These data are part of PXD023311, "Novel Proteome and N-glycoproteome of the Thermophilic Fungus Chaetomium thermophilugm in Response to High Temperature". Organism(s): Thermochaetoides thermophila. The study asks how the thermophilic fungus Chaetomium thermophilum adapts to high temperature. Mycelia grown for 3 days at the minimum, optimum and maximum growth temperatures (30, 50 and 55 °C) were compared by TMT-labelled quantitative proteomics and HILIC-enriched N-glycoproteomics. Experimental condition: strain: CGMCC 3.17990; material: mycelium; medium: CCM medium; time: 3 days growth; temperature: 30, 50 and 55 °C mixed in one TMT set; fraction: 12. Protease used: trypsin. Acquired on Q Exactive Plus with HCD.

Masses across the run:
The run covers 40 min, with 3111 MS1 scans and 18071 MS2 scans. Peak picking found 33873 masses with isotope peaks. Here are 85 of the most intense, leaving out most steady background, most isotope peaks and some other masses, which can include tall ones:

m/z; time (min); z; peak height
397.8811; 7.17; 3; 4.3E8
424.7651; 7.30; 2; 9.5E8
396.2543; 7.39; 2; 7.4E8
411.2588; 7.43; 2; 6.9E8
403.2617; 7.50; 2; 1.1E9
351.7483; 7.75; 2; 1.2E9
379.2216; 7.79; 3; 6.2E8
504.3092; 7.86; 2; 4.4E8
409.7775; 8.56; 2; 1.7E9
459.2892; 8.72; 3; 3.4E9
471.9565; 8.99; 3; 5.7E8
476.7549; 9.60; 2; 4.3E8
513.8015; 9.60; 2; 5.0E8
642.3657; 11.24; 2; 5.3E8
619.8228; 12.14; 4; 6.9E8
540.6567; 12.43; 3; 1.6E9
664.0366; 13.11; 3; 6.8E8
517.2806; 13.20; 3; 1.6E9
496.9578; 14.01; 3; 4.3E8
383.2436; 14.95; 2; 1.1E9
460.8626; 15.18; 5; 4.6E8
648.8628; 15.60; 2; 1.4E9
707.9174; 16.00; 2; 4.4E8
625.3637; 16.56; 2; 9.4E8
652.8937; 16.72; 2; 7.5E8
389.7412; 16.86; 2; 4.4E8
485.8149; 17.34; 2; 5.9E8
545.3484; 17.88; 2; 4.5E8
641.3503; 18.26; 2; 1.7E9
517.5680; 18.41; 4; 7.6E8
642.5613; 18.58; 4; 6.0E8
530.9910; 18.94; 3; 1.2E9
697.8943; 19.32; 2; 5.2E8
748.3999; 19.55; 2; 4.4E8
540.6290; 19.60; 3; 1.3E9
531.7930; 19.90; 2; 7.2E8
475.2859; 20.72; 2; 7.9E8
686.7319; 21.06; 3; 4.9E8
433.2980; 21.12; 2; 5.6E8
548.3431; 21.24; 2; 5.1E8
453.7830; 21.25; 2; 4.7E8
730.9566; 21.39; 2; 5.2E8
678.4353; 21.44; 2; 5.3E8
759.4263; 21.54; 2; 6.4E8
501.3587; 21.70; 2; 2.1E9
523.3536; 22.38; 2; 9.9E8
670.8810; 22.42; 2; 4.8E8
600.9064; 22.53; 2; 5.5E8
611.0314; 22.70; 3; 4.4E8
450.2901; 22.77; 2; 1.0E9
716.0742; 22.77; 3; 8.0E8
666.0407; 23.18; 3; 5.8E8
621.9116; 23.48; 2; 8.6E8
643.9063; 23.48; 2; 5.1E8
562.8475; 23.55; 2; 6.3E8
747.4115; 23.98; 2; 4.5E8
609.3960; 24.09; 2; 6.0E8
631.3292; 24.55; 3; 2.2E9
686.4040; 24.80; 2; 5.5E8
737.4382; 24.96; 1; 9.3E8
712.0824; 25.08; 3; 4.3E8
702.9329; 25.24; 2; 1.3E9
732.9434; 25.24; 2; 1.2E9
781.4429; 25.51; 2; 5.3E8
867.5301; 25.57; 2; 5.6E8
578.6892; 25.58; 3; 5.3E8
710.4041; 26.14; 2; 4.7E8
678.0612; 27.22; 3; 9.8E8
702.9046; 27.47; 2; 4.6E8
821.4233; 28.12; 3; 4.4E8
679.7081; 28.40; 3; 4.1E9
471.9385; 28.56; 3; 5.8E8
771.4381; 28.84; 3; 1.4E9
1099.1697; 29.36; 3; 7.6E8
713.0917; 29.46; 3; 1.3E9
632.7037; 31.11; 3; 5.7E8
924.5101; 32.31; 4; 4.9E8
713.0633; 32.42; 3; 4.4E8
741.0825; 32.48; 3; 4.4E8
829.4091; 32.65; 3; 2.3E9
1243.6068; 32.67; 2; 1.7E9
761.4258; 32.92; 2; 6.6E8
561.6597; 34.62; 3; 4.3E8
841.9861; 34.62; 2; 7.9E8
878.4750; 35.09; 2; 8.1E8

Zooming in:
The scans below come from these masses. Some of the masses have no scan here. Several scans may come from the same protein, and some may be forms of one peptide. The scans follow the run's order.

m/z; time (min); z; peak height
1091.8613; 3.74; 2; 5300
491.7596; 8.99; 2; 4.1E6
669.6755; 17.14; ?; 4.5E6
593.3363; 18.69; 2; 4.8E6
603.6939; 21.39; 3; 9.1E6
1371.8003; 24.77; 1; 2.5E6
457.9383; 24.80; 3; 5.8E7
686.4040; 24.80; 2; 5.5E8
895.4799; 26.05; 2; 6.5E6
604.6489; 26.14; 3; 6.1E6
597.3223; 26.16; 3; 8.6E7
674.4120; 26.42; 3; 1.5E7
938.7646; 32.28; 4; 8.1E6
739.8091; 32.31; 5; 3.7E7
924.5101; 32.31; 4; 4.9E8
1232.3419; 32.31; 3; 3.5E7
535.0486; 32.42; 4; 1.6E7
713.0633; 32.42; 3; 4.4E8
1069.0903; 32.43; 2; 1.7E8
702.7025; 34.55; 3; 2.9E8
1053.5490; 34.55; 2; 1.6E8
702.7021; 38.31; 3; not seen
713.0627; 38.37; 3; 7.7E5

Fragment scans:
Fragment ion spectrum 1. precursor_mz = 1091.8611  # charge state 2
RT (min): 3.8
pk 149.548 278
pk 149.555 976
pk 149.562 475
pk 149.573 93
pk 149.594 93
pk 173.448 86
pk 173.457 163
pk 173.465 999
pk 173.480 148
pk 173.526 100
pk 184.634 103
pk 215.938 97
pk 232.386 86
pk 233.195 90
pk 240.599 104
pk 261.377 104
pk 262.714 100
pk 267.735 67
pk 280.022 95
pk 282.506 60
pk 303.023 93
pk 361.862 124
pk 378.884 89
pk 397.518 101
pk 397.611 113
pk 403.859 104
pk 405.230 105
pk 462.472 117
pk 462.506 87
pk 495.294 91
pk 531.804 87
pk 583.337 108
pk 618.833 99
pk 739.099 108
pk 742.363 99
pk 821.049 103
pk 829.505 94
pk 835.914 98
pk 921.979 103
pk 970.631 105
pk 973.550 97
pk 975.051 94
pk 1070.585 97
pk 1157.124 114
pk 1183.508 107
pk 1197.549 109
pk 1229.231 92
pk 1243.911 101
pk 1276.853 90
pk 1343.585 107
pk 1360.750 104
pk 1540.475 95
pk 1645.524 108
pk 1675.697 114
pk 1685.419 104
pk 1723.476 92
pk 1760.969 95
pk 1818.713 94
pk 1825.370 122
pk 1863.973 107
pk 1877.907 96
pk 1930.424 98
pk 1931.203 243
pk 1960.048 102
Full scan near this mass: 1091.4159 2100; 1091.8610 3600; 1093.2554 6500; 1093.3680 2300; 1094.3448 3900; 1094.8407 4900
Sequence: no peptide assigned

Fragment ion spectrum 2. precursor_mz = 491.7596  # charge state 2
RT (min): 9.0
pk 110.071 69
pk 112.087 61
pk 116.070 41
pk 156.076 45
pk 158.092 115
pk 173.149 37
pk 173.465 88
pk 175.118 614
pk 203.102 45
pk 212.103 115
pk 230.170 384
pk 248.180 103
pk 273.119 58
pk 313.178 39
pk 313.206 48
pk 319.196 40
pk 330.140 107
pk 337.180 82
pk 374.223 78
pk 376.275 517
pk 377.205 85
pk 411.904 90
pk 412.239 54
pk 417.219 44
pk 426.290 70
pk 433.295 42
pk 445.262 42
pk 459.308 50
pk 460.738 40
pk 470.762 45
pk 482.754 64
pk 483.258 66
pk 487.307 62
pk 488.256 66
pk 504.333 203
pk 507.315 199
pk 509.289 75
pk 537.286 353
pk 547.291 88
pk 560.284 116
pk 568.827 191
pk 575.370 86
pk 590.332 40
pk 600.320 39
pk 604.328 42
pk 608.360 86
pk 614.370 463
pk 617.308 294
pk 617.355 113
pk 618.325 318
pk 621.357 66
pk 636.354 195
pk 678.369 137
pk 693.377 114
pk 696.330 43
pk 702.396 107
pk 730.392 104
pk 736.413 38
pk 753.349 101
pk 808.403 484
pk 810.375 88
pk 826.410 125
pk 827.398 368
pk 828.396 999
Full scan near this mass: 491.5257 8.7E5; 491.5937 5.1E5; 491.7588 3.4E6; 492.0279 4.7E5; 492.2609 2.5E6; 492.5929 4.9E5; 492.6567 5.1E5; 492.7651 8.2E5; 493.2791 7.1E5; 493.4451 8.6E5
Sequence: [+229.1629]-GSYVGN[+0.9840]R, probability 99%
From: alcohol dehydrogenase (CTHT_0004620, G0RXX4, Chaetomium thermophilum)
Labelled peaks: 112.087 (Imm-R-NH3), 158.092 (y1-NH3), 175.118 (y1), 230.170 (cleaved tag), 273.119 (y2-NH3), 330.140 (y3-NH3), 374.223 (b2), 482.754 (precursor-H2O++), 483.258 (precursor-H2O++ 13C), 509.289 (a3), 537.286 (b3), 608.360 (a4), 636.354 (b4), 693.377 (b5), 696.330 (y6), 808.403 (b6)

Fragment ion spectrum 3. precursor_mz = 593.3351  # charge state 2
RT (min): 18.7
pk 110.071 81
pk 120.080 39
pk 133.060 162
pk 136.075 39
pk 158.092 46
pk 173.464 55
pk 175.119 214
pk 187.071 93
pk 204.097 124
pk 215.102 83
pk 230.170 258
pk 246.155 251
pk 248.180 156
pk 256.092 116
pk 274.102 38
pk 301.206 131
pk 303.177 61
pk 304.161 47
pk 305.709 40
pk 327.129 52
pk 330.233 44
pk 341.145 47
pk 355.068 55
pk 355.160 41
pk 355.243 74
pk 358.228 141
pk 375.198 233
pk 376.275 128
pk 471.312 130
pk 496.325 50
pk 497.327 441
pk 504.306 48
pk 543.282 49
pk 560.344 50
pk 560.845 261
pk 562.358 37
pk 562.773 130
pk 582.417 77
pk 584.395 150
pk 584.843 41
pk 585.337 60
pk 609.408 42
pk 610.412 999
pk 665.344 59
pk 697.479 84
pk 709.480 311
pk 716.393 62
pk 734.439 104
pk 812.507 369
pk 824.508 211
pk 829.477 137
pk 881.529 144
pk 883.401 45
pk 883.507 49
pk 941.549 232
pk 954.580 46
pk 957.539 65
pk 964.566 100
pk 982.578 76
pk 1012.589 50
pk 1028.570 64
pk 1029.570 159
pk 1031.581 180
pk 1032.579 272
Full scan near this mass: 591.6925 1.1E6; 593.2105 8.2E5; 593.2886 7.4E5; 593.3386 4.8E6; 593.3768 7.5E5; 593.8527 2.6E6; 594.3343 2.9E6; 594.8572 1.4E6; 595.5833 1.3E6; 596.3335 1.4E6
Sequence: [+229.1629]-APVIVN[+0.9840]GTAN, probability 99%
From: CTP synthase (CTHT_0000390, G0RXU2, Chaetomium thermophilum)
Labelled peaks: 133.060 (y1), 187.071 (y2-NH3), 204.097 (y2), 230.170 (cleaved tag), 256.092 (internal-N[+0.9840]GT-H2O), 274.102 (internal-N[+0.9840]GT), 301.206 (b1), 497.327 (b3), 582.417 (a4), 610.412 (b4), 709.480 (b5), 824.508 (b6), 881.529 (b7), 954.580 (a8), 964.566 (b8-H2O), 982.578 (b8)

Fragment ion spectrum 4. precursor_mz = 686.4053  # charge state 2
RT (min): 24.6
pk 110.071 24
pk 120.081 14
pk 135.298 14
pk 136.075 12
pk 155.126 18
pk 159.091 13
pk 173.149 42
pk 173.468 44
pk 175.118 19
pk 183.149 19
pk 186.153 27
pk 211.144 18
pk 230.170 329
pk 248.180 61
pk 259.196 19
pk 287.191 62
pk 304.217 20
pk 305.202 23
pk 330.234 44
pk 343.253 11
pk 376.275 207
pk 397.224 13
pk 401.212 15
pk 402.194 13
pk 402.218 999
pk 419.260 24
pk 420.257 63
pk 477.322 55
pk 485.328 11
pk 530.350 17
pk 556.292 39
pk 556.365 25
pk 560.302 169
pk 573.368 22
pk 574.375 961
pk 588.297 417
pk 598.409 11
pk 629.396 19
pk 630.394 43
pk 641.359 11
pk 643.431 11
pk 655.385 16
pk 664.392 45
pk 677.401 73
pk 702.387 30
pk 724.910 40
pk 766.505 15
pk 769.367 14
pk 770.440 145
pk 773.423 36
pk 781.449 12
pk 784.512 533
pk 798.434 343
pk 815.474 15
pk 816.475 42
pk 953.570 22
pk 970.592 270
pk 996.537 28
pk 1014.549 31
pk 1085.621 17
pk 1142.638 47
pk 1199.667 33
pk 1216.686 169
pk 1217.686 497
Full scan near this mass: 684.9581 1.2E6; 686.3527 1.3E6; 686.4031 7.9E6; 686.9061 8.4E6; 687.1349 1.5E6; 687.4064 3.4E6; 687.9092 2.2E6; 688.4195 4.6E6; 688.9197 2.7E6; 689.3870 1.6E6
Sequence: [+229.1629]-GDWPLPTK[+229.1629], probability 99%
From: alcohol dehydrogenase (CTHT_0004620, G0RXX4, Chaetomium thermophilum)
Labelled peaks: 159.091 (Imm-W), 183.149 (internal-PL-CO), 211.144 (internal-PL), 230.170 (cleaved tag), 259.196 (a1), 287.191 (b1), 376.275 (y1), 397.224 (internal-WPL), 402.218 (b2), 477.322 (y2), 556.365 (y3-H2O), 560.302 (a3), 574.375 (y3), 588.297 (b3), 677.401 (precursor-H2O++), 766.505 (y5-H2O), 770.440 (a5), 784.512 (y5), 798.434 (b5), 953.570 (y6-NH3), 970.592 (y6), 996.537 (b7), 1085.621 (y7)

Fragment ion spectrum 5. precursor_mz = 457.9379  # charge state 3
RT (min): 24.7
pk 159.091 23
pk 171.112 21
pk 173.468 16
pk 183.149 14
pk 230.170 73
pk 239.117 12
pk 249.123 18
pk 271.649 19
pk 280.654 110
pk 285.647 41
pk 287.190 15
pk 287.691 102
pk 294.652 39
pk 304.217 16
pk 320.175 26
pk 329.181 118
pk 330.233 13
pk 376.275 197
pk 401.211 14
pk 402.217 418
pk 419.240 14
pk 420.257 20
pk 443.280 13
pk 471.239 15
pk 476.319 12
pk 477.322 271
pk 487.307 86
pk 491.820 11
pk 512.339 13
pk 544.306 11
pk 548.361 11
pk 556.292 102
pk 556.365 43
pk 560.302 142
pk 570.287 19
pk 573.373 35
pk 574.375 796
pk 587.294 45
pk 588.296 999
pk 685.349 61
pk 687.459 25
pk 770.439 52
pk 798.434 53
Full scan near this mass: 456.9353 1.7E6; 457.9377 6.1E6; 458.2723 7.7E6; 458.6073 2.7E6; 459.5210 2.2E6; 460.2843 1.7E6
The same neutral mass as scan 4, in a different charge state and at about the same time. Shared peaks include scan 4's b1, b2, b3, b5, y1, y2 and y3.
Sequence: [+229.1629]-GDWPLPTK[+229.1629], probability 99%
From: alcohol dehydrogenase (CTHT_0004620, G0RXX4, Chaetomium thermophilum)
Labelled peaks: 159.091 (Imm-W), 230.170 (cleaved tag), 287.190 (b1), 287.691 (y3++), 376.275 (y1), 402.217 (b2), 477.322 (y2), 556.365 (y3-H2O), 560.302 (a3), 570.287 (b3-H2O), 574.375 (y3), 588.296 (b3), 685.349 (b4), 687.459 (y4), 770.439 (a5), 798.434 (b5)

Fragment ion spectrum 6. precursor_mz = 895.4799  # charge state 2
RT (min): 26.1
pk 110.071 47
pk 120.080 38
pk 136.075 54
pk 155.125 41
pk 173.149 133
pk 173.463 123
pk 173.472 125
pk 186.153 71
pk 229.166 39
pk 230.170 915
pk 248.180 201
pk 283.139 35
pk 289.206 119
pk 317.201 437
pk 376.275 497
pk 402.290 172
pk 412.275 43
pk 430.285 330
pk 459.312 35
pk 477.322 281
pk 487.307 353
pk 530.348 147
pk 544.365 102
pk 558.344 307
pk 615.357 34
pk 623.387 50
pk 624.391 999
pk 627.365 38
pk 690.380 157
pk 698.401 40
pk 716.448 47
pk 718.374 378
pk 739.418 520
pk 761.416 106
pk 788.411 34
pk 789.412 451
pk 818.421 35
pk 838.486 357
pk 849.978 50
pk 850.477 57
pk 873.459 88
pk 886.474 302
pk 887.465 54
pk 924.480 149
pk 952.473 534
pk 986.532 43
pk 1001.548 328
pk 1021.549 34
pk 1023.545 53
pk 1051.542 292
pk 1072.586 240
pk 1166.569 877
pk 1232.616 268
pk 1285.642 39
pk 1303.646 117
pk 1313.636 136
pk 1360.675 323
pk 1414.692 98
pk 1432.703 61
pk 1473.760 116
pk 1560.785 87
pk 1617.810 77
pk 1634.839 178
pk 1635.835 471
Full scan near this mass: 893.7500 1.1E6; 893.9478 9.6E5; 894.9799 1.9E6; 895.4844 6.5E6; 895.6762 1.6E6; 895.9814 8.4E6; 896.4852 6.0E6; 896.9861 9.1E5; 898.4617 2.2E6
Sequence: [+229.1629]-SLGAC[+57.0215]AYVDFTK[+229.1629], probability 99%
From: alcohol dehydrogenase (CTHT_0004620, G0RXX4, Chaetomium thermophilum)
Labelled peaks: 120.080 (Imm-F), 136.075 (Imm-Y), 230.170 (cleaved tag), 289.206 (a1), 317.201 (b1), 376.275 (y1), 402.290 (a2), 412.275 (b2-H2O), 430.285 (b2), 459.312 (a3), 477.322 (y2), 487.307 (b3), 530.348 (a4), 558.344 (b4), 624.391 (y3), 690.380 (a5), 718.374 (b5), 739.418 (y4), 761.416 (a6), 789.412 (b6), 838.486 (y5), 886.474 (precursor-H2O++), 924.480 (a7), 952.473 (b7), 1001.548 (y6), 1023.545 (a8), 1051.542 (b8), 1072.586 (y7), 1166.569 (b9), 1232.616 (y8), 1285.642 (y9-H2O), 1303.646 (y9), 1313.636 (b10), 1360.675 (y10), 1414.692 (b11), 1473.760 (y11)

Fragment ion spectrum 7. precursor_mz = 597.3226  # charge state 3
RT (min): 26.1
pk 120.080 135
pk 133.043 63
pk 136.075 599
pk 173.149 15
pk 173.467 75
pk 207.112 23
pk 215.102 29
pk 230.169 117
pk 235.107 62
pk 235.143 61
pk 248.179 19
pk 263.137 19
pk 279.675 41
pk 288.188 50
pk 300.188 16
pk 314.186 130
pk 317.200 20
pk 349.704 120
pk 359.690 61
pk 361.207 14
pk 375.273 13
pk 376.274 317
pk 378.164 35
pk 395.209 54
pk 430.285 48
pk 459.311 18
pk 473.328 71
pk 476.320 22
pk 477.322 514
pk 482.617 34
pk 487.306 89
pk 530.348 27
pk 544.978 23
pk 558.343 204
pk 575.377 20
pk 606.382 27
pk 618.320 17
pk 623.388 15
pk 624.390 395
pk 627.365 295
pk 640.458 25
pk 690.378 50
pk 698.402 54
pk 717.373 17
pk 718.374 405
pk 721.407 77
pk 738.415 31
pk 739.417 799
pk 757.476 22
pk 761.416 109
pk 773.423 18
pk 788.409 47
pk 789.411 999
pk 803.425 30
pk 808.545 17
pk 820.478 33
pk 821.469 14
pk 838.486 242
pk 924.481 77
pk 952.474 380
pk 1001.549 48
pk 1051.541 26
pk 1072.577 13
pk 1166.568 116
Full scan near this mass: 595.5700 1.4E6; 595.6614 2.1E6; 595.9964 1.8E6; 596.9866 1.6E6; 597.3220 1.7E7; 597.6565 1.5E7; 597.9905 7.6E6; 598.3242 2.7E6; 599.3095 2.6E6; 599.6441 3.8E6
Same neutral mass as scan 6, in a different charge state and at about the same time. The peaks in common include scan 6's b9, y1, y2, y3, y4, y5, y6 and y7.
Sequence: [+229.1629]-SLGAC[+57.0215]AYVDFTK[+229.1629], probability 99%
From: alcohol dehydrogenase (CTHT_0004620, G0RXX4, Chaetomium thermophilum)
Labelled peaks: 120.080 (Imm-F), 133.043 (Imm-C(cam)), 136.075 (Imm-Y), 207.112 (internal-AY-CO), 215.102 (internal-VD), 230.169 (cleaved tag), 235.107 (internal-AY), 235.143 (internal-YV-CO), 263.137 (internal-YV), 317.200 (b1), 361.207 (y4-H2O++), 376.274 (y1), 378.164 (internal-YVD), 430.285 (b2), 459.311 (a3), 477.322 (y2), 487.306 (b3), 530.348 (a4), 558.343 (b4), 606.382 (y3-H2O), 624.390 (y3), 690.378 (a5), 718.374 (b5), 721.407 (y4-H2O), 739.417 (y4), 761.416 (a6), 789.411 (b6), 820.478 (y5-H2O), 838.486 (y5), 924.481 (a7), 952.474 (b7), 1001.549 (y6), 1051.541 (b8), 1072.577 (y7), 1166.568 (b9)

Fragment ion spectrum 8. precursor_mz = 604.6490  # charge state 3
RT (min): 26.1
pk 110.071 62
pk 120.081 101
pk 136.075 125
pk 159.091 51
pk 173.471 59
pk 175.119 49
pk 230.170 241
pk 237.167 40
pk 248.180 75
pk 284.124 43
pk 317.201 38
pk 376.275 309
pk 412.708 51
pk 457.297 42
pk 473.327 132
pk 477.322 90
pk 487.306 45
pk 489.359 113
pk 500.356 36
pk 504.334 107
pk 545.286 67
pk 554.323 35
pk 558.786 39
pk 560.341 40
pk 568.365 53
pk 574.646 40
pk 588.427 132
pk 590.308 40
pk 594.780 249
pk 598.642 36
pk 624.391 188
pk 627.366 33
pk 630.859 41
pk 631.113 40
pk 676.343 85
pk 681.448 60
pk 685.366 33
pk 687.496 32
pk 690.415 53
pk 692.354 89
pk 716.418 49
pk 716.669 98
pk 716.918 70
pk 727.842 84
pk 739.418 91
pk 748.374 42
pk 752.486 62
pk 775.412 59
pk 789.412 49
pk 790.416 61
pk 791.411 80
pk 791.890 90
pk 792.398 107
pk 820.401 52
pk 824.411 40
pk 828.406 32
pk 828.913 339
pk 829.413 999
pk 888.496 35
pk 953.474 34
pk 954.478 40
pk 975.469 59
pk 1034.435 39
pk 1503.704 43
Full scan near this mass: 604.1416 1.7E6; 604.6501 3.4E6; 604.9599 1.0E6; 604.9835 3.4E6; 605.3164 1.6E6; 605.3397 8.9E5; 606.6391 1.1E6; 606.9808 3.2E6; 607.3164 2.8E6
Relative to scan 7, the neutral mass is about 21.98 Da heavier. Shared peaks include scan 7's b1, b3, b6, y1, y2 and y3.
Sequence: [+229.1629]-SLGAC[+57.0215]AYVDFTK[+229.1629] + a sodium ion in place of a proton (+21.982 Da) (site open), probability 90%
From: alcohol dehydrogenase (CTHT_0004620, G0RXX4, Chaetomium thermophilum)
Labelled peaks: 120.081 (Imm-F), 136.075 (Imm-Y), 230.170 (cleaved tag), 317.201 (b1), 376.275 (y1), 477.322 (y2), 487.306 (b3), 598.642 (precursor-H2O+++), 624.391 (y3), 748.374 (y11++), 789.412 (b6)

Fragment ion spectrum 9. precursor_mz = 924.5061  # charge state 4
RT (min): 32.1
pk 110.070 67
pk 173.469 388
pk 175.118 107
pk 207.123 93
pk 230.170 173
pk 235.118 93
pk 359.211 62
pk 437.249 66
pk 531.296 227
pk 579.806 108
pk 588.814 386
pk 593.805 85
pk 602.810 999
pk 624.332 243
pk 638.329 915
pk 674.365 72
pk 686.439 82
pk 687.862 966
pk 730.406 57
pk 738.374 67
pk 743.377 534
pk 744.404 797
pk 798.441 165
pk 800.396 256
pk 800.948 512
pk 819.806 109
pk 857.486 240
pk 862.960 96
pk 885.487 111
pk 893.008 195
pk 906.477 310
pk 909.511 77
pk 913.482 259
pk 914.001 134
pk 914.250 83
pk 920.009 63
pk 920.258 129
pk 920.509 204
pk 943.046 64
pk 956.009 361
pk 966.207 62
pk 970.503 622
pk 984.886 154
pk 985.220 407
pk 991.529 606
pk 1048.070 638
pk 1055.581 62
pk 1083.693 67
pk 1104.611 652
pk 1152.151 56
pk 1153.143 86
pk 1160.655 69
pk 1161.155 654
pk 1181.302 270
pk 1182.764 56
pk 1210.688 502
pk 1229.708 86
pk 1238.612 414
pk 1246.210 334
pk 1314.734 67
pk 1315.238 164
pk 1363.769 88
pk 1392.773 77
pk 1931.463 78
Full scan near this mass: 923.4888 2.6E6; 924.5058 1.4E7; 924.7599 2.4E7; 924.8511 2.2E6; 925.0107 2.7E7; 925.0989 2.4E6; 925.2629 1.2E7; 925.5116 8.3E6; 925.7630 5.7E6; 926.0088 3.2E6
Sequence: [+229.1629]-EATPDGLGPHAVLLLAVSEK[+229.1629]PFQQATEYVR, probability 99%
From: alcohol dehydrogenase (CTHT_0004620, G0RXX4, Chaetomium thermophilum)
Labelled peaks: 110.070 (Imm-H), 175.118 (y1), 207.123 (internal-PH-CO), 230.170 (cleaved tag), 235.118 (internal-PH), 359.211 (b1), 437.249 (y3), 531.296 (b3), 593.805 (b10-H2O++), 602.810 (b10++), 638.329 (b11++), 687.862 (b12++), 738.374 (y6), 743.377 (b5), 744.404 (b13++), 798.441 (y11++), 800.396 (b6), 800.948 (b14++), 819.806 (b20+++), 857.486 (b15++), 862.960 (y12++), 885.487 (a7), 893.008 (b16++), 906.477 (y13++), 913.482 (b7), 920.009 (precursor-H2O++++), 920.258 (precursor-NH3++++), 920.509 (precursor-NH3++++ 13C), 956.009 (y14++), 970.503 (b8), 984.886 (y25+++), 985.220 (y25+++ 13C), 991.529 (y15++), 1048.070 (y16++), 1055.581 (y27+++), 1104.611 (y17++), 1152.151 (y18-H2O++), 1161.155 (y18++), 1210.688 (y19++), 1238.612 (y10), 1246.210 (y20++), 1314.734 (y21++), 1315.238 (y21++ 13C)

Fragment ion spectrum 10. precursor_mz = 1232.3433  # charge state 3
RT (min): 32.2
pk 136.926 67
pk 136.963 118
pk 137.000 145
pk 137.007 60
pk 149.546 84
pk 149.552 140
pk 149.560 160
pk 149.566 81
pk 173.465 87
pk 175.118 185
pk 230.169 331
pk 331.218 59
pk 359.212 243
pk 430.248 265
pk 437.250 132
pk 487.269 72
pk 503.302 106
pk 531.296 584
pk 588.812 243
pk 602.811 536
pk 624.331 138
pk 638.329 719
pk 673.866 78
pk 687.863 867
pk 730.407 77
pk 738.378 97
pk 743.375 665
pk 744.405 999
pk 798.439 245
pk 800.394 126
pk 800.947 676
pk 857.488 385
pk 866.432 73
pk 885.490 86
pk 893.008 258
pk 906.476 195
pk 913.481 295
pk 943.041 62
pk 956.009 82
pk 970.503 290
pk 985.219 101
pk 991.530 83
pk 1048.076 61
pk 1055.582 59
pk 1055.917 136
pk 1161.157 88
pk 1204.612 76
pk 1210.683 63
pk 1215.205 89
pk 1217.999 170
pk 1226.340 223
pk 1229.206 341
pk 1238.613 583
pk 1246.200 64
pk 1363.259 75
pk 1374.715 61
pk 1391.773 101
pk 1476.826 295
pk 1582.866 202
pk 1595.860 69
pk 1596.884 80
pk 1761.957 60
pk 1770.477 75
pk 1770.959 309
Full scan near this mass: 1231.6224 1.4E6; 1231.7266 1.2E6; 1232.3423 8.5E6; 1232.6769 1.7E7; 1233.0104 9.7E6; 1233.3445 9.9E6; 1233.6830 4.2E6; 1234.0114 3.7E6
Same neutral mass as scan 9, in a different charge state and at about the same time. Recurring here: scan 9's y13++, y14++, y15++, y16++, y18++, y19++, y20++ and y27+++.
Sequence: [+229.1629]-EATPDGLGPHAVLLLAVSEK[+229.1629]PFQQATEYVR, probability 99%
From: alcohol dehydrogenase (CTHT_0004620, G0RXX4, Chaetomium thermophilum)
Labelled peaks: 175.118 (y1), 230.169 (cleaved tag), 331.218 (a1), 359.212 (b1), 430.248 (b2), 437.250 (y3), 503.302 (a3), 531.296 (b3), 602.811 (b10++), 638.329 (b11++), 687.863 (b12++), 738.378 (y6), 743.375 (b5), 744.405 (b13++), 798.439 (y11++), 800.394 (b6), 800.947 (b14++), 857.488 (b15++), 866.432 (y7), 885.490 (a7), 893.008 (b16++), 906.476 (y13++), 913.481 (b7), 956.009 (y14++), 970.503 (b8), 991.530 (y15++), 1048.076 (y16++), 1055.582 (y27+++), 1055.917 (y27+++ 13C), 1161.157 (y18++), 1204.612 (b10), 1210.683 (y19++), 1226.340 (precursor-H2O+++), 1229.206 (b20++), 1238.613 (y10), 1246.200 (y20++), 1363.259 (y22++), 1374.715 (b12), 1391.773 (y23++), 1476.826 (y25++), 1582.866 (y27++), 1595.860 (y11)

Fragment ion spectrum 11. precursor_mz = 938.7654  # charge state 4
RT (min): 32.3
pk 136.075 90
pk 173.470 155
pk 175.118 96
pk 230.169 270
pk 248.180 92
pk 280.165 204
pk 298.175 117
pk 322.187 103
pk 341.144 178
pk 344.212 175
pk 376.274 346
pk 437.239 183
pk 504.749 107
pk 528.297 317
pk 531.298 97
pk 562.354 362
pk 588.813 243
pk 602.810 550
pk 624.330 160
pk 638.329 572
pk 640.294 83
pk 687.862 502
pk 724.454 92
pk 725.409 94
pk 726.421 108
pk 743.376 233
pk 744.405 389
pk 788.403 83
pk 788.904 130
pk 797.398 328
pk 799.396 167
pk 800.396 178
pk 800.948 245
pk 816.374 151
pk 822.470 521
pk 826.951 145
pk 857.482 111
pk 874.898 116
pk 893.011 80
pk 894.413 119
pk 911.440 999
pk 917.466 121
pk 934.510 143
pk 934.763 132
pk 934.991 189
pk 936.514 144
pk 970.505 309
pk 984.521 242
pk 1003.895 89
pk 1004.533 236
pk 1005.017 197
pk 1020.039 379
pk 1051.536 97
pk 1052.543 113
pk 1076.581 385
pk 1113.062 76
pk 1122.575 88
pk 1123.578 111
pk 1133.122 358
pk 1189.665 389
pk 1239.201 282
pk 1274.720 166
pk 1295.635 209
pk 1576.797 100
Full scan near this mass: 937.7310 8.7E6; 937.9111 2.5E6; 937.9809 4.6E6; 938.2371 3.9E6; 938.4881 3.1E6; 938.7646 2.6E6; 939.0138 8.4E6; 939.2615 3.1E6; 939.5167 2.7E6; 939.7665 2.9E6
Against scan 10, the neutral mass is about 57.02 Da heavier. Shared peaks include that scan's b10++, b11++, b12++, b13++, b14++, b15++, b16++ and y1. Shifted by that mass, divided by the ion's charge: that scan's y10 to 1295.635, y11++ to 826.951, y13++ to 934.991, y14++ to 984.521, y15++ to 1020.039.
Sequence: [+229.1629]-EATPDGLGPHAVLLLAVSEK[+229.1629]PFQQATE[+57.0215]YVR, probability 65%
From: alcohol dehydrogenase (CTHT_0004620, G0RXX4, Chaetomium thermophilum), if the peptide is right
Labelled peaks: 136.075 (Imm-Y), 175.118 (y1), 230.169 (cleaved tag), 531.298 (b3), 602.810 (b10++), 638.329 (b11++), 687.862 (b12++), 743.376 (b5), 744.405 (b13++), 800.396 (b6), 800.948 (b14++), 826.951 (y11++), 857.482 (b15++), 893.011 (b16++), 934.510 (precursor-NH3++++), 934.763 (precursor-NH3++++ 13C), 934.991 (y13++), 970.505 (b8), 984.521 (y14++), 1003.895 (y25+++), 1020.039 (y15++), 1076.581 (y16++), 1133.122 (y17++), 1189.665 (y18++), 1239.201 (y19++), 1274.720 (y20++), 1295.635 (y10)

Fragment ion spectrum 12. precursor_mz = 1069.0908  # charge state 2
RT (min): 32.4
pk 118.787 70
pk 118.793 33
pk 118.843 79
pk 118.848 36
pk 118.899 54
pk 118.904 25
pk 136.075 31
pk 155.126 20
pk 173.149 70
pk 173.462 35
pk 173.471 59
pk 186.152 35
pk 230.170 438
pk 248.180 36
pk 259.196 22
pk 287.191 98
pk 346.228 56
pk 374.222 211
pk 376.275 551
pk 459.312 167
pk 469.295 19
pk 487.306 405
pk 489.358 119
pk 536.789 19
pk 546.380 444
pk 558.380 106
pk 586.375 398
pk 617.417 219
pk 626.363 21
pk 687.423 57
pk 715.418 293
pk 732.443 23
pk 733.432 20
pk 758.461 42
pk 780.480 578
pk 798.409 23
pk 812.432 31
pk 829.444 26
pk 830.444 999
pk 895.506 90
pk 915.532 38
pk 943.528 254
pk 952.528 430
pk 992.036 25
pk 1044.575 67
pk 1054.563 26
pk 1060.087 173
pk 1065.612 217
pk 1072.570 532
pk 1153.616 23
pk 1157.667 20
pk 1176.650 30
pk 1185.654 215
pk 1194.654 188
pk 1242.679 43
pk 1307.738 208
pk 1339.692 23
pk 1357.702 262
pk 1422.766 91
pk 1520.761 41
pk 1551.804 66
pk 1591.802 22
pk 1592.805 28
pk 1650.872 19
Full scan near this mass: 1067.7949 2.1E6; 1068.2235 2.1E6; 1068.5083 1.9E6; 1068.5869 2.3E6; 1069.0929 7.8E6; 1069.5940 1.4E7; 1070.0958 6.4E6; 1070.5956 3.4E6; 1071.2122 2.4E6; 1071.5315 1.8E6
Sequence: [+229.1629]-GSLVEDIEIGDYAGIK[+229.1629], probability 99%
From: alcohol dehydrogenase (CTHT_0004620, G0RXX4, Chaetomium thermophilum)
Labelled peaks: 136.075 (Imm-Y), 230.170 (cleaved tag), 259.196 (a1), 287.191 (b1), 346.228 (a2), 374.222 (b2), 376.275 (y1), 459.312 (a3), 469.295 (b3-H2O), 487.306 (b3), 489.358 (y2), 546.380 (y3), 558.380 (a4), 586.375 (b4), 617.417 (y4), 687.423 (a5), 715.418 (b5), 780.480 (y5), 812.432 (b6-H2O), 830.444 (b6), 895.506 (y6), 915.532 (a7), 943.528 (b7), 952.528 (y7), 1044.575 (a8), 1054.563 (b8-H2O), 1060.087 (precursor-H2O++), 1065.612 (y8), 1072.570 (b8), 1157.667 (a9), 1176.650 (y9-H2O), 1185.654 (b9), 1194.654 (y9), 1242.679 (b10), 1307.738 (y10), 1339.692 (b11-H2O), 1357.702 (b11), 1422.766 (y11), 1520.761 (b12), 1551.804 (y12), 1591.802 (b13), 1592.805 (b13 13C), 1650.872 (y13)

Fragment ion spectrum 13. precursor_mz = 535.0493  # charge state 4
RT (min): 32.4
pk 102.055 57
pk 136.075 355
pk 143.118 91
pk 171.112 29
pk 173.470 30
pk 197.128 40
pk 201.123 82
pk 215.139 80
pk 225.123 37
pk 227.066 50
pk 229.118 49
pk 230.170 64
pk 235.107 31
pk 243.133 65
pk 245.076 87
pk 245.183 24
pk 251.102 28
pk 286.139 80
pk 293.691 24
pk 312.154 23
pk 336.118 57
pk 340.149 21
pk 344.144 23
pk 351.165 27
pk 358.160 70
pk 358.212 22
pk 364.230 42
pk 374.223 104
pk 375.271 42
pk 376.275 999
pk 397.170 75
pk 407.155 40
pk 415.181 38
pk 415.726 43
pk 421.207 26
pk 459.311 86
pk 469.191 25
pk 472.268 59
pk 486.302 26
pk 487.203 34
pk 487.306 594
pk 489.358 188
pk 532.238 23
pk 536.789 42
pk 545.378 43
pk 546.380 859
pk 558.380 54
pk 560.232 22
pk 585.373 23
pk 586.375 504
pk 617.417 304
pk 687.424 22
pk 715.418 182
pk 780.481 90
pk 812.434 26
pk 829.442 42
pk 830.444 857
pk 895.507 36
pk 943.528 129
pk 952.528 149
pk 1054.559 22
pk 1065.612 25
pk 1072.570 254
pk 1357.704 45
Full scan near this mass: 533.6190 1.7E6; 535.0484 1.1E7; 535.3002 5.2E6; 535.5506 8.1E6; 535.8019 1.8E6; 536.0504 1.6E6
The same neutral mass as scan 12, in a different charge state and at about the same time. Shared peaks include that scan's y1, y2, y3, y4, y5, y6, y7 and y8.
Sequence: [+229.1629]-GSLVEDIEIGDYAGIK[+229.1629], probability 99%
From: alcohol dehydrogenase (CTHT_0004620, G0RXX4, Chaetomium thermophilum)
Labelled peaks: 102.055 (Imm-E), 136.075 (Imm-Y), 143.118 (internal-IG-CO), 171.112 (internal-IG), 201.123 (internal-SL), 215.139 (internal-IE-CO), 225.123 (internal-IE-H2O), 227.066 (internal-ED-H2O), 229.118 (internal-VE), 230.170 (cleaved tag), 235.107 (internal-YA), 243.133 (internal-IE), 245.076 (internal-ED), 245.183 (y2++), 286.139 (internal-IGD), 336.118 (internal-GDY), 340.149 (internal-EDI-H2O), 344.144 (internal-VED), 358.160 (internal-EDI), 374.223 (b2), 376.275 (y1), 407.155 (internal-GDYA), 415.181 (internal-EIGD), 459.311 (a3), 487.203 (internal-EDIE), 487.306 (b3), 489.358 (y2), 546.380 (y3), 558.380 (a4), 586.375 (b4), 617.417 (y4), 687.424 (a5), 715.418 (b5), 780.481 (y5), 812.434 (b6-H2O), 830.444 (b6), 895.507 (y6), 943.528 (b7), 952.528 (y7), 1054.559 (b8-H2O), 1065.612 (y8), 1072.570 (b8), 1357.704 (b11)

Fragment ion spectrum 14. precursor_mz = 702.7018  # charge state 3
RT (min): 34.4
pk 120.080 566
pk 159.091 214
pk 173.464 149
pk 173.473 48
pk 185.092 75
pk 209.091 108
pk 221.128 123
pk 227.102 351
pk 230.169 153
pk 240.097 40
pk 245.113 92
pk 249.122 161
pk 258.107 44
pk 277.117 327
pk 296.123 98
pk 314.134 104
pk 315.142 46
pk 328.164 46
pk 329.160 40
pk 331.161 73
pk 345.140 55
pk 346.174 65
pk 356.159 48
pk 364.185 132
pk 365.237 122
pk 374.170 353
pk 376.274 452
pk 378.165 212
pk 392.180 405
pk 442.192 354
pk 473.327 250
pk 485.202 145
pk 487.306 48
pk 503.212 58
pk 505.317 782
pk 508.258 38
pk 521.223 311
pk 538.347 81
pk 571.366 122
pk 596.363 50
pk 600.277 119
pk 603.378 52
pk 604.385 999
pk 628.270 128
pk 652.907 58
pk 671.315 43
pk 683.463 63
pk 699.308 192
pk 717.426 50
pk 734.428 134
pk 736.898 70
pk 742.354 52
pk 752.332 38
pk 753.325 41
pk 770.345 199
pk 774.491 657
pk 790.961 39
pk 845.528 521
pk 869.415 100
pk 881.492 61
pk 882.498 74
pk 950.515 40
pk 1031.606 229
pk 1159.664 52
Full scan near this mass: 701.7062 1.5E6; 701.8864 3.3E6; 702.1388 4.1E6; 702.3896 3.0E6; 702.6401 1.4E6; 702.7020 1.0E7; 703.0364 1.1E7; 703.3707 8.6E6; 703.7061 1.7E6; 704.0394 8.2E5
Sequence: [+42.0106]-TTFEIPSEQWAAVVEK[+229.1629], probability 99%
From: alcohol dehydrogenase (CTHT_0004620, G0RXX4, Chaetomium thermophilum)
Labelled peaks: 120.080 (Imm-F), 159.091 (Imm-W), 185.092 (internal-PS), 221.128 (internal-TF-CO), 227.102 (b2-H2O), 230.169 (cleaved tag), 240.097 (internal-EQ-H2O), 245.113 (b2), 249.122 (internal-TF), 258.107 (internal-EQ), 277.117 (internal-FE), 296.123 (internal-PSE-H2O), 314.134 (internal-PSE), 315.142 (internal-QW), 329.160 (internal-WAA), 345.140 (internal-SEQ), 364.185 (a3), 374.170 (b3-H2O), 376.274 (y1), 378.165 (internal-TFE), 392.180 (b3), 442.192 (internal-PSEQ), 487.306 (y2-H2O), 503.212 (b4-H2O), 505.317 (y2), 521.223 (b4), 604.385 (y3), 628.270 (internal-PSEQW), 699.308 (internal-PSEQWA), 736.898 (y11++), 774.491 (y5), 845.528 (y6), 1031.606 (y7), 1159.664 (y8)

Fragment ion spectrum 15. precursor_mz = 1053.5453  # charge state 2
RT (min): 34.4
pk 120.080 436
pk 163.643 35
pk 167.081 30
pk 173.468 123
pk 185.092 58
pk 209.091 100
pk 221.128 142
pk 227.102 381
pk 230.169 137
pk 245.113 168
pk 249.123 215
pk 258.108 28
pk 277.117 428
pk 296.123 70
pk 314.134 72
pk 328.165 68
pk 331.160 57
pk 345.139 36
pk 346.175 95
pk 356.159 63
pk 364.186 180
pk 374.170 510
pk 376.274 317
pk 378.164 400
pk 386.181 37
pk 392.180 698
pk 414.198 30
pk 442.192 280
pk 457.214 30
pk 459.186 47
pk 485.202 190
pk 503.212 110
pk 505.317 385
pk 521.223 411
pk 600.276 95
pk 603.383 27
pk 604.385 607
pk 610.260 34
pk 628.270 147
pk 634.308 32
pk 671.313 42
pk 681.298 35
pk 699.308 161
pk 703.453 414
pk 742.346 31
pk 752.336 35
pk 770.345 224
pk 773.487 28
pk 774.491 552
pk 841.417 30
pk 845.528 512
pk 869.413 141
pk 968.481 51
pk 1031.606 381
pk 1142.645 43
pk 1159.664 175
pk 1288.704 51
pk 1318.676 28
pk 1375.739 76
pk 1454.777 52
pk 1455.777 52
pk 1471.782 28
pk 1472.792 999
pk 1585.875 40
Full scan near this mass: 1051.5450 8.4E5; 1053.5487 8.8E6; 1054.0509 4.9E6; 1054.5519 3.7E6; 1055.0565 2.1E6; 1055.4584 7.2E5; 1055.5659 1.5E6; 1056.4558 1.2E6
Same neutral mass as scan 14, in a different charge state and at about the same time. Recurring here: that scan's b4, y1, y2, y3, y5, y6, y7 and y8.
Sequence: [+42.0106]-TTFEIPSEQWAAVVEK[+229.1629], probability 99%
From: alcohol dehydrogenase (CTHT_0004620, G0RXX4, Chaetomium thermophilum)
Labelled peaks: 120.080 (Imm-F), 167.081 (internal-PS-H2O), 185.092 (internal-PS), 221.128 (internal-TF-CO), 227.102 (b2-H2O), 230.169 (cleaved tag), 245.113 (b2), 249.123 (internal-TF), 258.108 (internal-EQ), 277.117 (internal-FE), 296.123 (internal-PSE-H2O), 314.134 (internal-PSE), 345.139 (internal-SEQ), 364.186 (a3), 374.170 (b3-H2O), 376.274 (y1), 378.164 (internal-TFE), 386.181 (internal-QWA), 392.180 (b3), 442.192 (internal-PSEQ), 503.212 (b4-H2O), 505.317 (y2), 521.223 (b4), 604.385 (y3), 628.270 (internal-PSEQW), 634.308 (b5), 699.308 (internal-PSEQWA), 703.453 (y4), 774.491 (y5), 845.528 (y6), 1031.606 (y7), 1142.645 (y8-NH3), 1159.664 (y8), 1288.704 (y9), 1375.739 (y10), 1454.777 (y11-H2O), 1455.777 (y11-NH3), 1472.792 (y11), 1585.875 (y12)

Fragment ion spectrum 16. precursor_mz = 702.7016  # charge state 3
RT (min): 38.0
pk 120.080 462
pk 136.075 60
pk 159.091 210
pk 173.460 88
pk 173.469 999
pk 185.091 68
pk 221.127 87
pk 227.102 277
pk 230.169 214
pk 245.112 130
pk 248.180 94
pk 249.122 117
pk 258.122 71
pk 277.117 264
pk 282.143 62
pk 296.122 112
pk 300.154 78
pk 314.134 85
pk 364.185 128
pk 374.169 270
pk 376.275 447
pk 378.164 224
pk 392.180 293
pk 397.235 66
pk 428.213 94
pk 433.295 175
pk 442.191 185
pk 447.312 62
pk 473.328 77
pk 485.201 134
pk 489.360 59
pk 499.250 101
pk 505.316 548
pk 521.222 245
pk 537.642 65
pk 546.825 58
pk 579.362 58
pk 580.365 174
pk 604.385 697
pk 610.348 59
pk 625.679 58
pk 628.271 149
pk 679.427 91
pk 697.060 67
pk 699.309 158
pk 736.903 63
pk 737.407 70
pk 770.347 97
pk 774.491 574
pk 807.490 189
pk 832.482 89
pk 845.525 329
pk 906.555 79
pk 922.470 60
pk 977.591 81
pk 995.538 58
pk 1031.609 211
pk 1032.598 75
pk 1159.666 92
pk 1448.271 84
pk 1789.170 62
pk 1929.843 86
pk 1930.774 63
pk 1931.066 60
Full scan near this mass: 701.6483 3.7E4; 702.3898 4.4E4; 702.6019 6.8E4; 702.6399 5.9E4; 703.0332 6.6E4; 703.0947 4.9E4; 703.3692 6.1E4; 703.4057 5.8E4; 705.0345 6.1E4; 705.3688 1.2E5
Same precursor as scan 14, but 4 min later. Recurring here: that scan's y1, y2, y3, y5, y6, y7, y8 and y11++.
Sequence: [+42.0106]-TTFEIPSEQWAAVVEK[+229.1629], probability 99%
From: alcohol dehydrogenase (CTHT_0004620, G0RXX4, Chaetomium thermophilum)
Labelled peaks: 120.080 (Imm-F), 159.091 (Imm-W), 185.091 (internal-PS), 221.127 (internal-TF-CO), 227.102 (b2-H2O), 230.169 (cleaved tag), 245.112 (b2), 249.122 (internal-TF), 258.122 (internal-WA), 277.117 (internal-FE), 296.122 (internal-PSE-H2O), 314.134 (internal-PSE), 364.185 (a3), 374.169 (b3-H2O), 376.275 (y1), 378.164 (internal-TFE), 392.180 (b3), 442.191 (internal-PSEQ), 505.316 (y2), 521.222 (b4), 604.385 (y3), 628.271 (internal-PSEQW), 699.309 (internal-PSEQWA), 736.903 (y11++), 737.407 (y11++ 13C), 774.491 (y5), 845.525 (y6), 1031.609 (y7), 1159.666 (y8)

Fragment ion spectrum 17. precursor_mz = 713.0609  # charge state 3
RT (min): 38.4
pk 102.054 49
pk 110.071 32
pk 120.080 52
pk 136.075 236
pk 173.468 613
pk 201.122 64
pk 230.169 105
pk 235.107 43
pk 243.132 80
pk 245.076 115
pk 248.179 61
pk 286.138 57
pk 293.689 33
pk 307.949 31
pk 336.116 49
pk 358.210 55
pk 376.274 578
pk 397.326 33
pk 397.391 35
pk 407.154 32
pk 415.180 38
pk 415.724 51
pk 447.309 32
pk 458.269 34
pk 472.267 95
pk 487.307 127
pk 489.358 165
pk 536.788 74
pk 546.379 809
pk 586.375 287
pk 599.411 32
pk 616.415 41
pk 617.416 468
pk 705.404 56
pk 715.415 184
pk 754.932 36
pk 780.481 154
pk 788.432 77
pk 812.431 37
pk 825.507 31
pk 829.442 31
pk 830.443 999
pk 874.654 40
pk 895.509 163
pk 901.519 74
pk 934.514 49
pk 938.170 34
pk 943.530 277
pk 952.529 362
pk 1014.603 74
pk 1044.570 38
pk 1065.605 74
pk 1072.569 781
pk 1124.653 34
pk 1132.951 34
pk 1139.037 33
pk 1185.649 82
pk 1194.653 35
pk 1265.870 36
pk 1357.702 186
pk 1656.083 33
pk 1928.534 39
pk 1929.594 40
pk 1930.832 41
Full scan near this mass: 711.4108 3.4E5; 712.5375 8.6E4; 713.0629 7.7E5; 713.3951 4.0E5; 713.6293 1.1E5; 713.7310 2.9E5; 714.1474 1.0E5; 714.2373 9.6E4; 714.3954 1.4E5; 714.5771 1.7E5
Same neutral mass as scan 12, in a different charge state, but 6 min later. Recurring here: scan 12's y2, y3, y4, y5, y6, y7, y8 and y9.
Sequence: [+229.1629]-GSLVEDIEIGDYAGIK[+229.1629], probability 99%
From: alcohol dehydrogenase (CTHT_0004620, G0RXX4, Chaetomium thermophilum)
Labelled peaks: 102.054 (Imm-E), 136.075 (Imm-Y), 201.122 (internal-SL), 230.169 (cleaved tag), 235.107 (internal-YA), 243.132 (internal-IE), 245.076 (internal-ED), 286.138 (internal-IGD), 336.116 (internal-GDY), 376.274 (y1), 407.154 (internal-GDYA), 415.180 (internal-EIGD), 487.307 (b3), 489.358 (y2), 546.379 (y3), 586.375 (b4), 617.416 (y4), 715.415 (b5), 780.481 (y5), 812.431 (b6-H2O), 830.443 (b6), 895.509 (y6), 934.514 (y7-H2O), 943.530 (b7), 952.529 (y7), 1044.570 (a8), 1065.605 (y8), 1072.569 (b8), 1185.649 (b9), 1194.653 (y9), 1357.702 (b11)

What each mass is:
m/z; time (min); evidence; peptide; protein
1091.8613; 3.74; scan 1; unknown; -
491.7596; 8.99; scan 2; [+229.1629]-GSYVGN[+0.9840]R; alcohol dehydrogenase (G0RXX4)
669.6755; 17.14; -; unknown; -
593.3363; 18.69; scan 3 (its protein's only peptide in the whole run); [+229.1629]-APVIVN[+0.9840]GTAN; CTP synthase (G0RXU2) (rests on one peptide)
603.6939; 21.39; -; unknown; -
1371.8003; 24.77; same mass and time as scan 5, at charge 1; [+229.1629]-GDWPLPTK[+229.1629]; alcohol dehydrogenase (G0RXX4)
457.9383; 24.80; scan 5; [+229.1629]-GDWPLPTK[+229.1629]; alcohol dehydrogenase (G0RXX4)
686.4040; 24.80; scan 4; [+229.1629]-GDWPLPTK[+229.1629]; alcohol dehydrogenase (G0RXX4)
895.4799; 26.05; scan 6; [+229.1629]-SLGAC[+57.0215]AYVDFTK[+229.1629]; alcohol dehydrogenase (G0RXX4)
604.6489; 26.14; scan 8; [+229.1629]-SLGAC[+57.0215]AYVDFTK[+229.1629], carrying a sodium ion in place of a proton (+21.982 Da) at an undetermined site; alcohol dehydrogenase (G0RXX4)
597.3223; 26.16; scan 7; [+229.1629]-SLGAC[+57.0215]AYVDFTK[+229.1629]; alcohol dehydrogenase (G0RXX4)
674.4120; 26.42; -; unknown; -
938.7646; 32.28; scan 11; [+229.1629]-EATPDGLGPHAVLLLAVSEK[+229.1629]PFQQATE[+57.0215]YVR (uncertain); alcohol dehydrogenase (G0RXX4), if the peptide is right
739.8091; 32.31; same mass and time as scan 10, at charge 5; [+229.1629]-EATPDGLGPHAVLLLAVSEK[+229.1629]PFQQATEYVR; alcohol dehydrogenase (G0RXX4)
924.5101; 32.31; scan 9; [+229.1629]-EATPDGLGPHAVLLLAVSEK[+229.1629]PFQQATEYVR; alcohol dehydrogenase (G0RXX4)
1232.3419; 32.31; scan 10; [+229.1629]-EATPDGLGPHAVLLLAVSEK[+229.1629]PFQQATEYVR; alcohol dehydrogenase (G0RXX4)
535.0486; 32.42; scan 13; [+229.1629]-GSLVEDIEIGDYAGIK[+229.1629]; alcohol dehydrogenase (G0RXX4)
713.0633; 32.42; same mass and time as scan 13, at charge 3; [+229.1629]-GSLVEDIEIGDYAGIK[+229.1629]; alcohol dehydrogenase (G0RXX4)
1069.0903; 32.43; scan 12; [+229.1629]-GSLVEDIEIGDYAGIK[+229.1629]; alcohol dehydrogenase (G0RXX4)
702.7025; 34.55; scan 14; [+42.0106]-TTFEIPSEQWAAVVEK[+229.1629]; alcohol dehydrogenase (G0RXX4)
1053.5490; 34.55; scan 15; [+42.0106]-TTFEIPSEQWAAVVEK[+229.1629]; alcohol dehydrogenase (G0RXX4)
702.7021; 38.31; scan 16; [+42.0106]-TTFEIPSEQWAAVVEK[+229.1629]; alcohol dehydrogenase (G0RXX4)
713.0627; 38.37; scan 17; [+229.1629]-GSLVEDIEIGDYAGIK[+229.1629]; alcohol dehydrogenase (G0RXX4)

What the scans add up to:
- Scans 2, 4, 5, 6, 7, 8, 9, 10, 12, 13, 14, 15, 16 and 17: 6 peptides of alcohol dehydrogenase (CTHT_0004620, G0RXX4, Chaetomium thermophilum). These scans cover residues 2-17, 56-63, 80-95, 216-227, 237-266 and 298-304 of its 353 residues. Scan 11 may belong here too.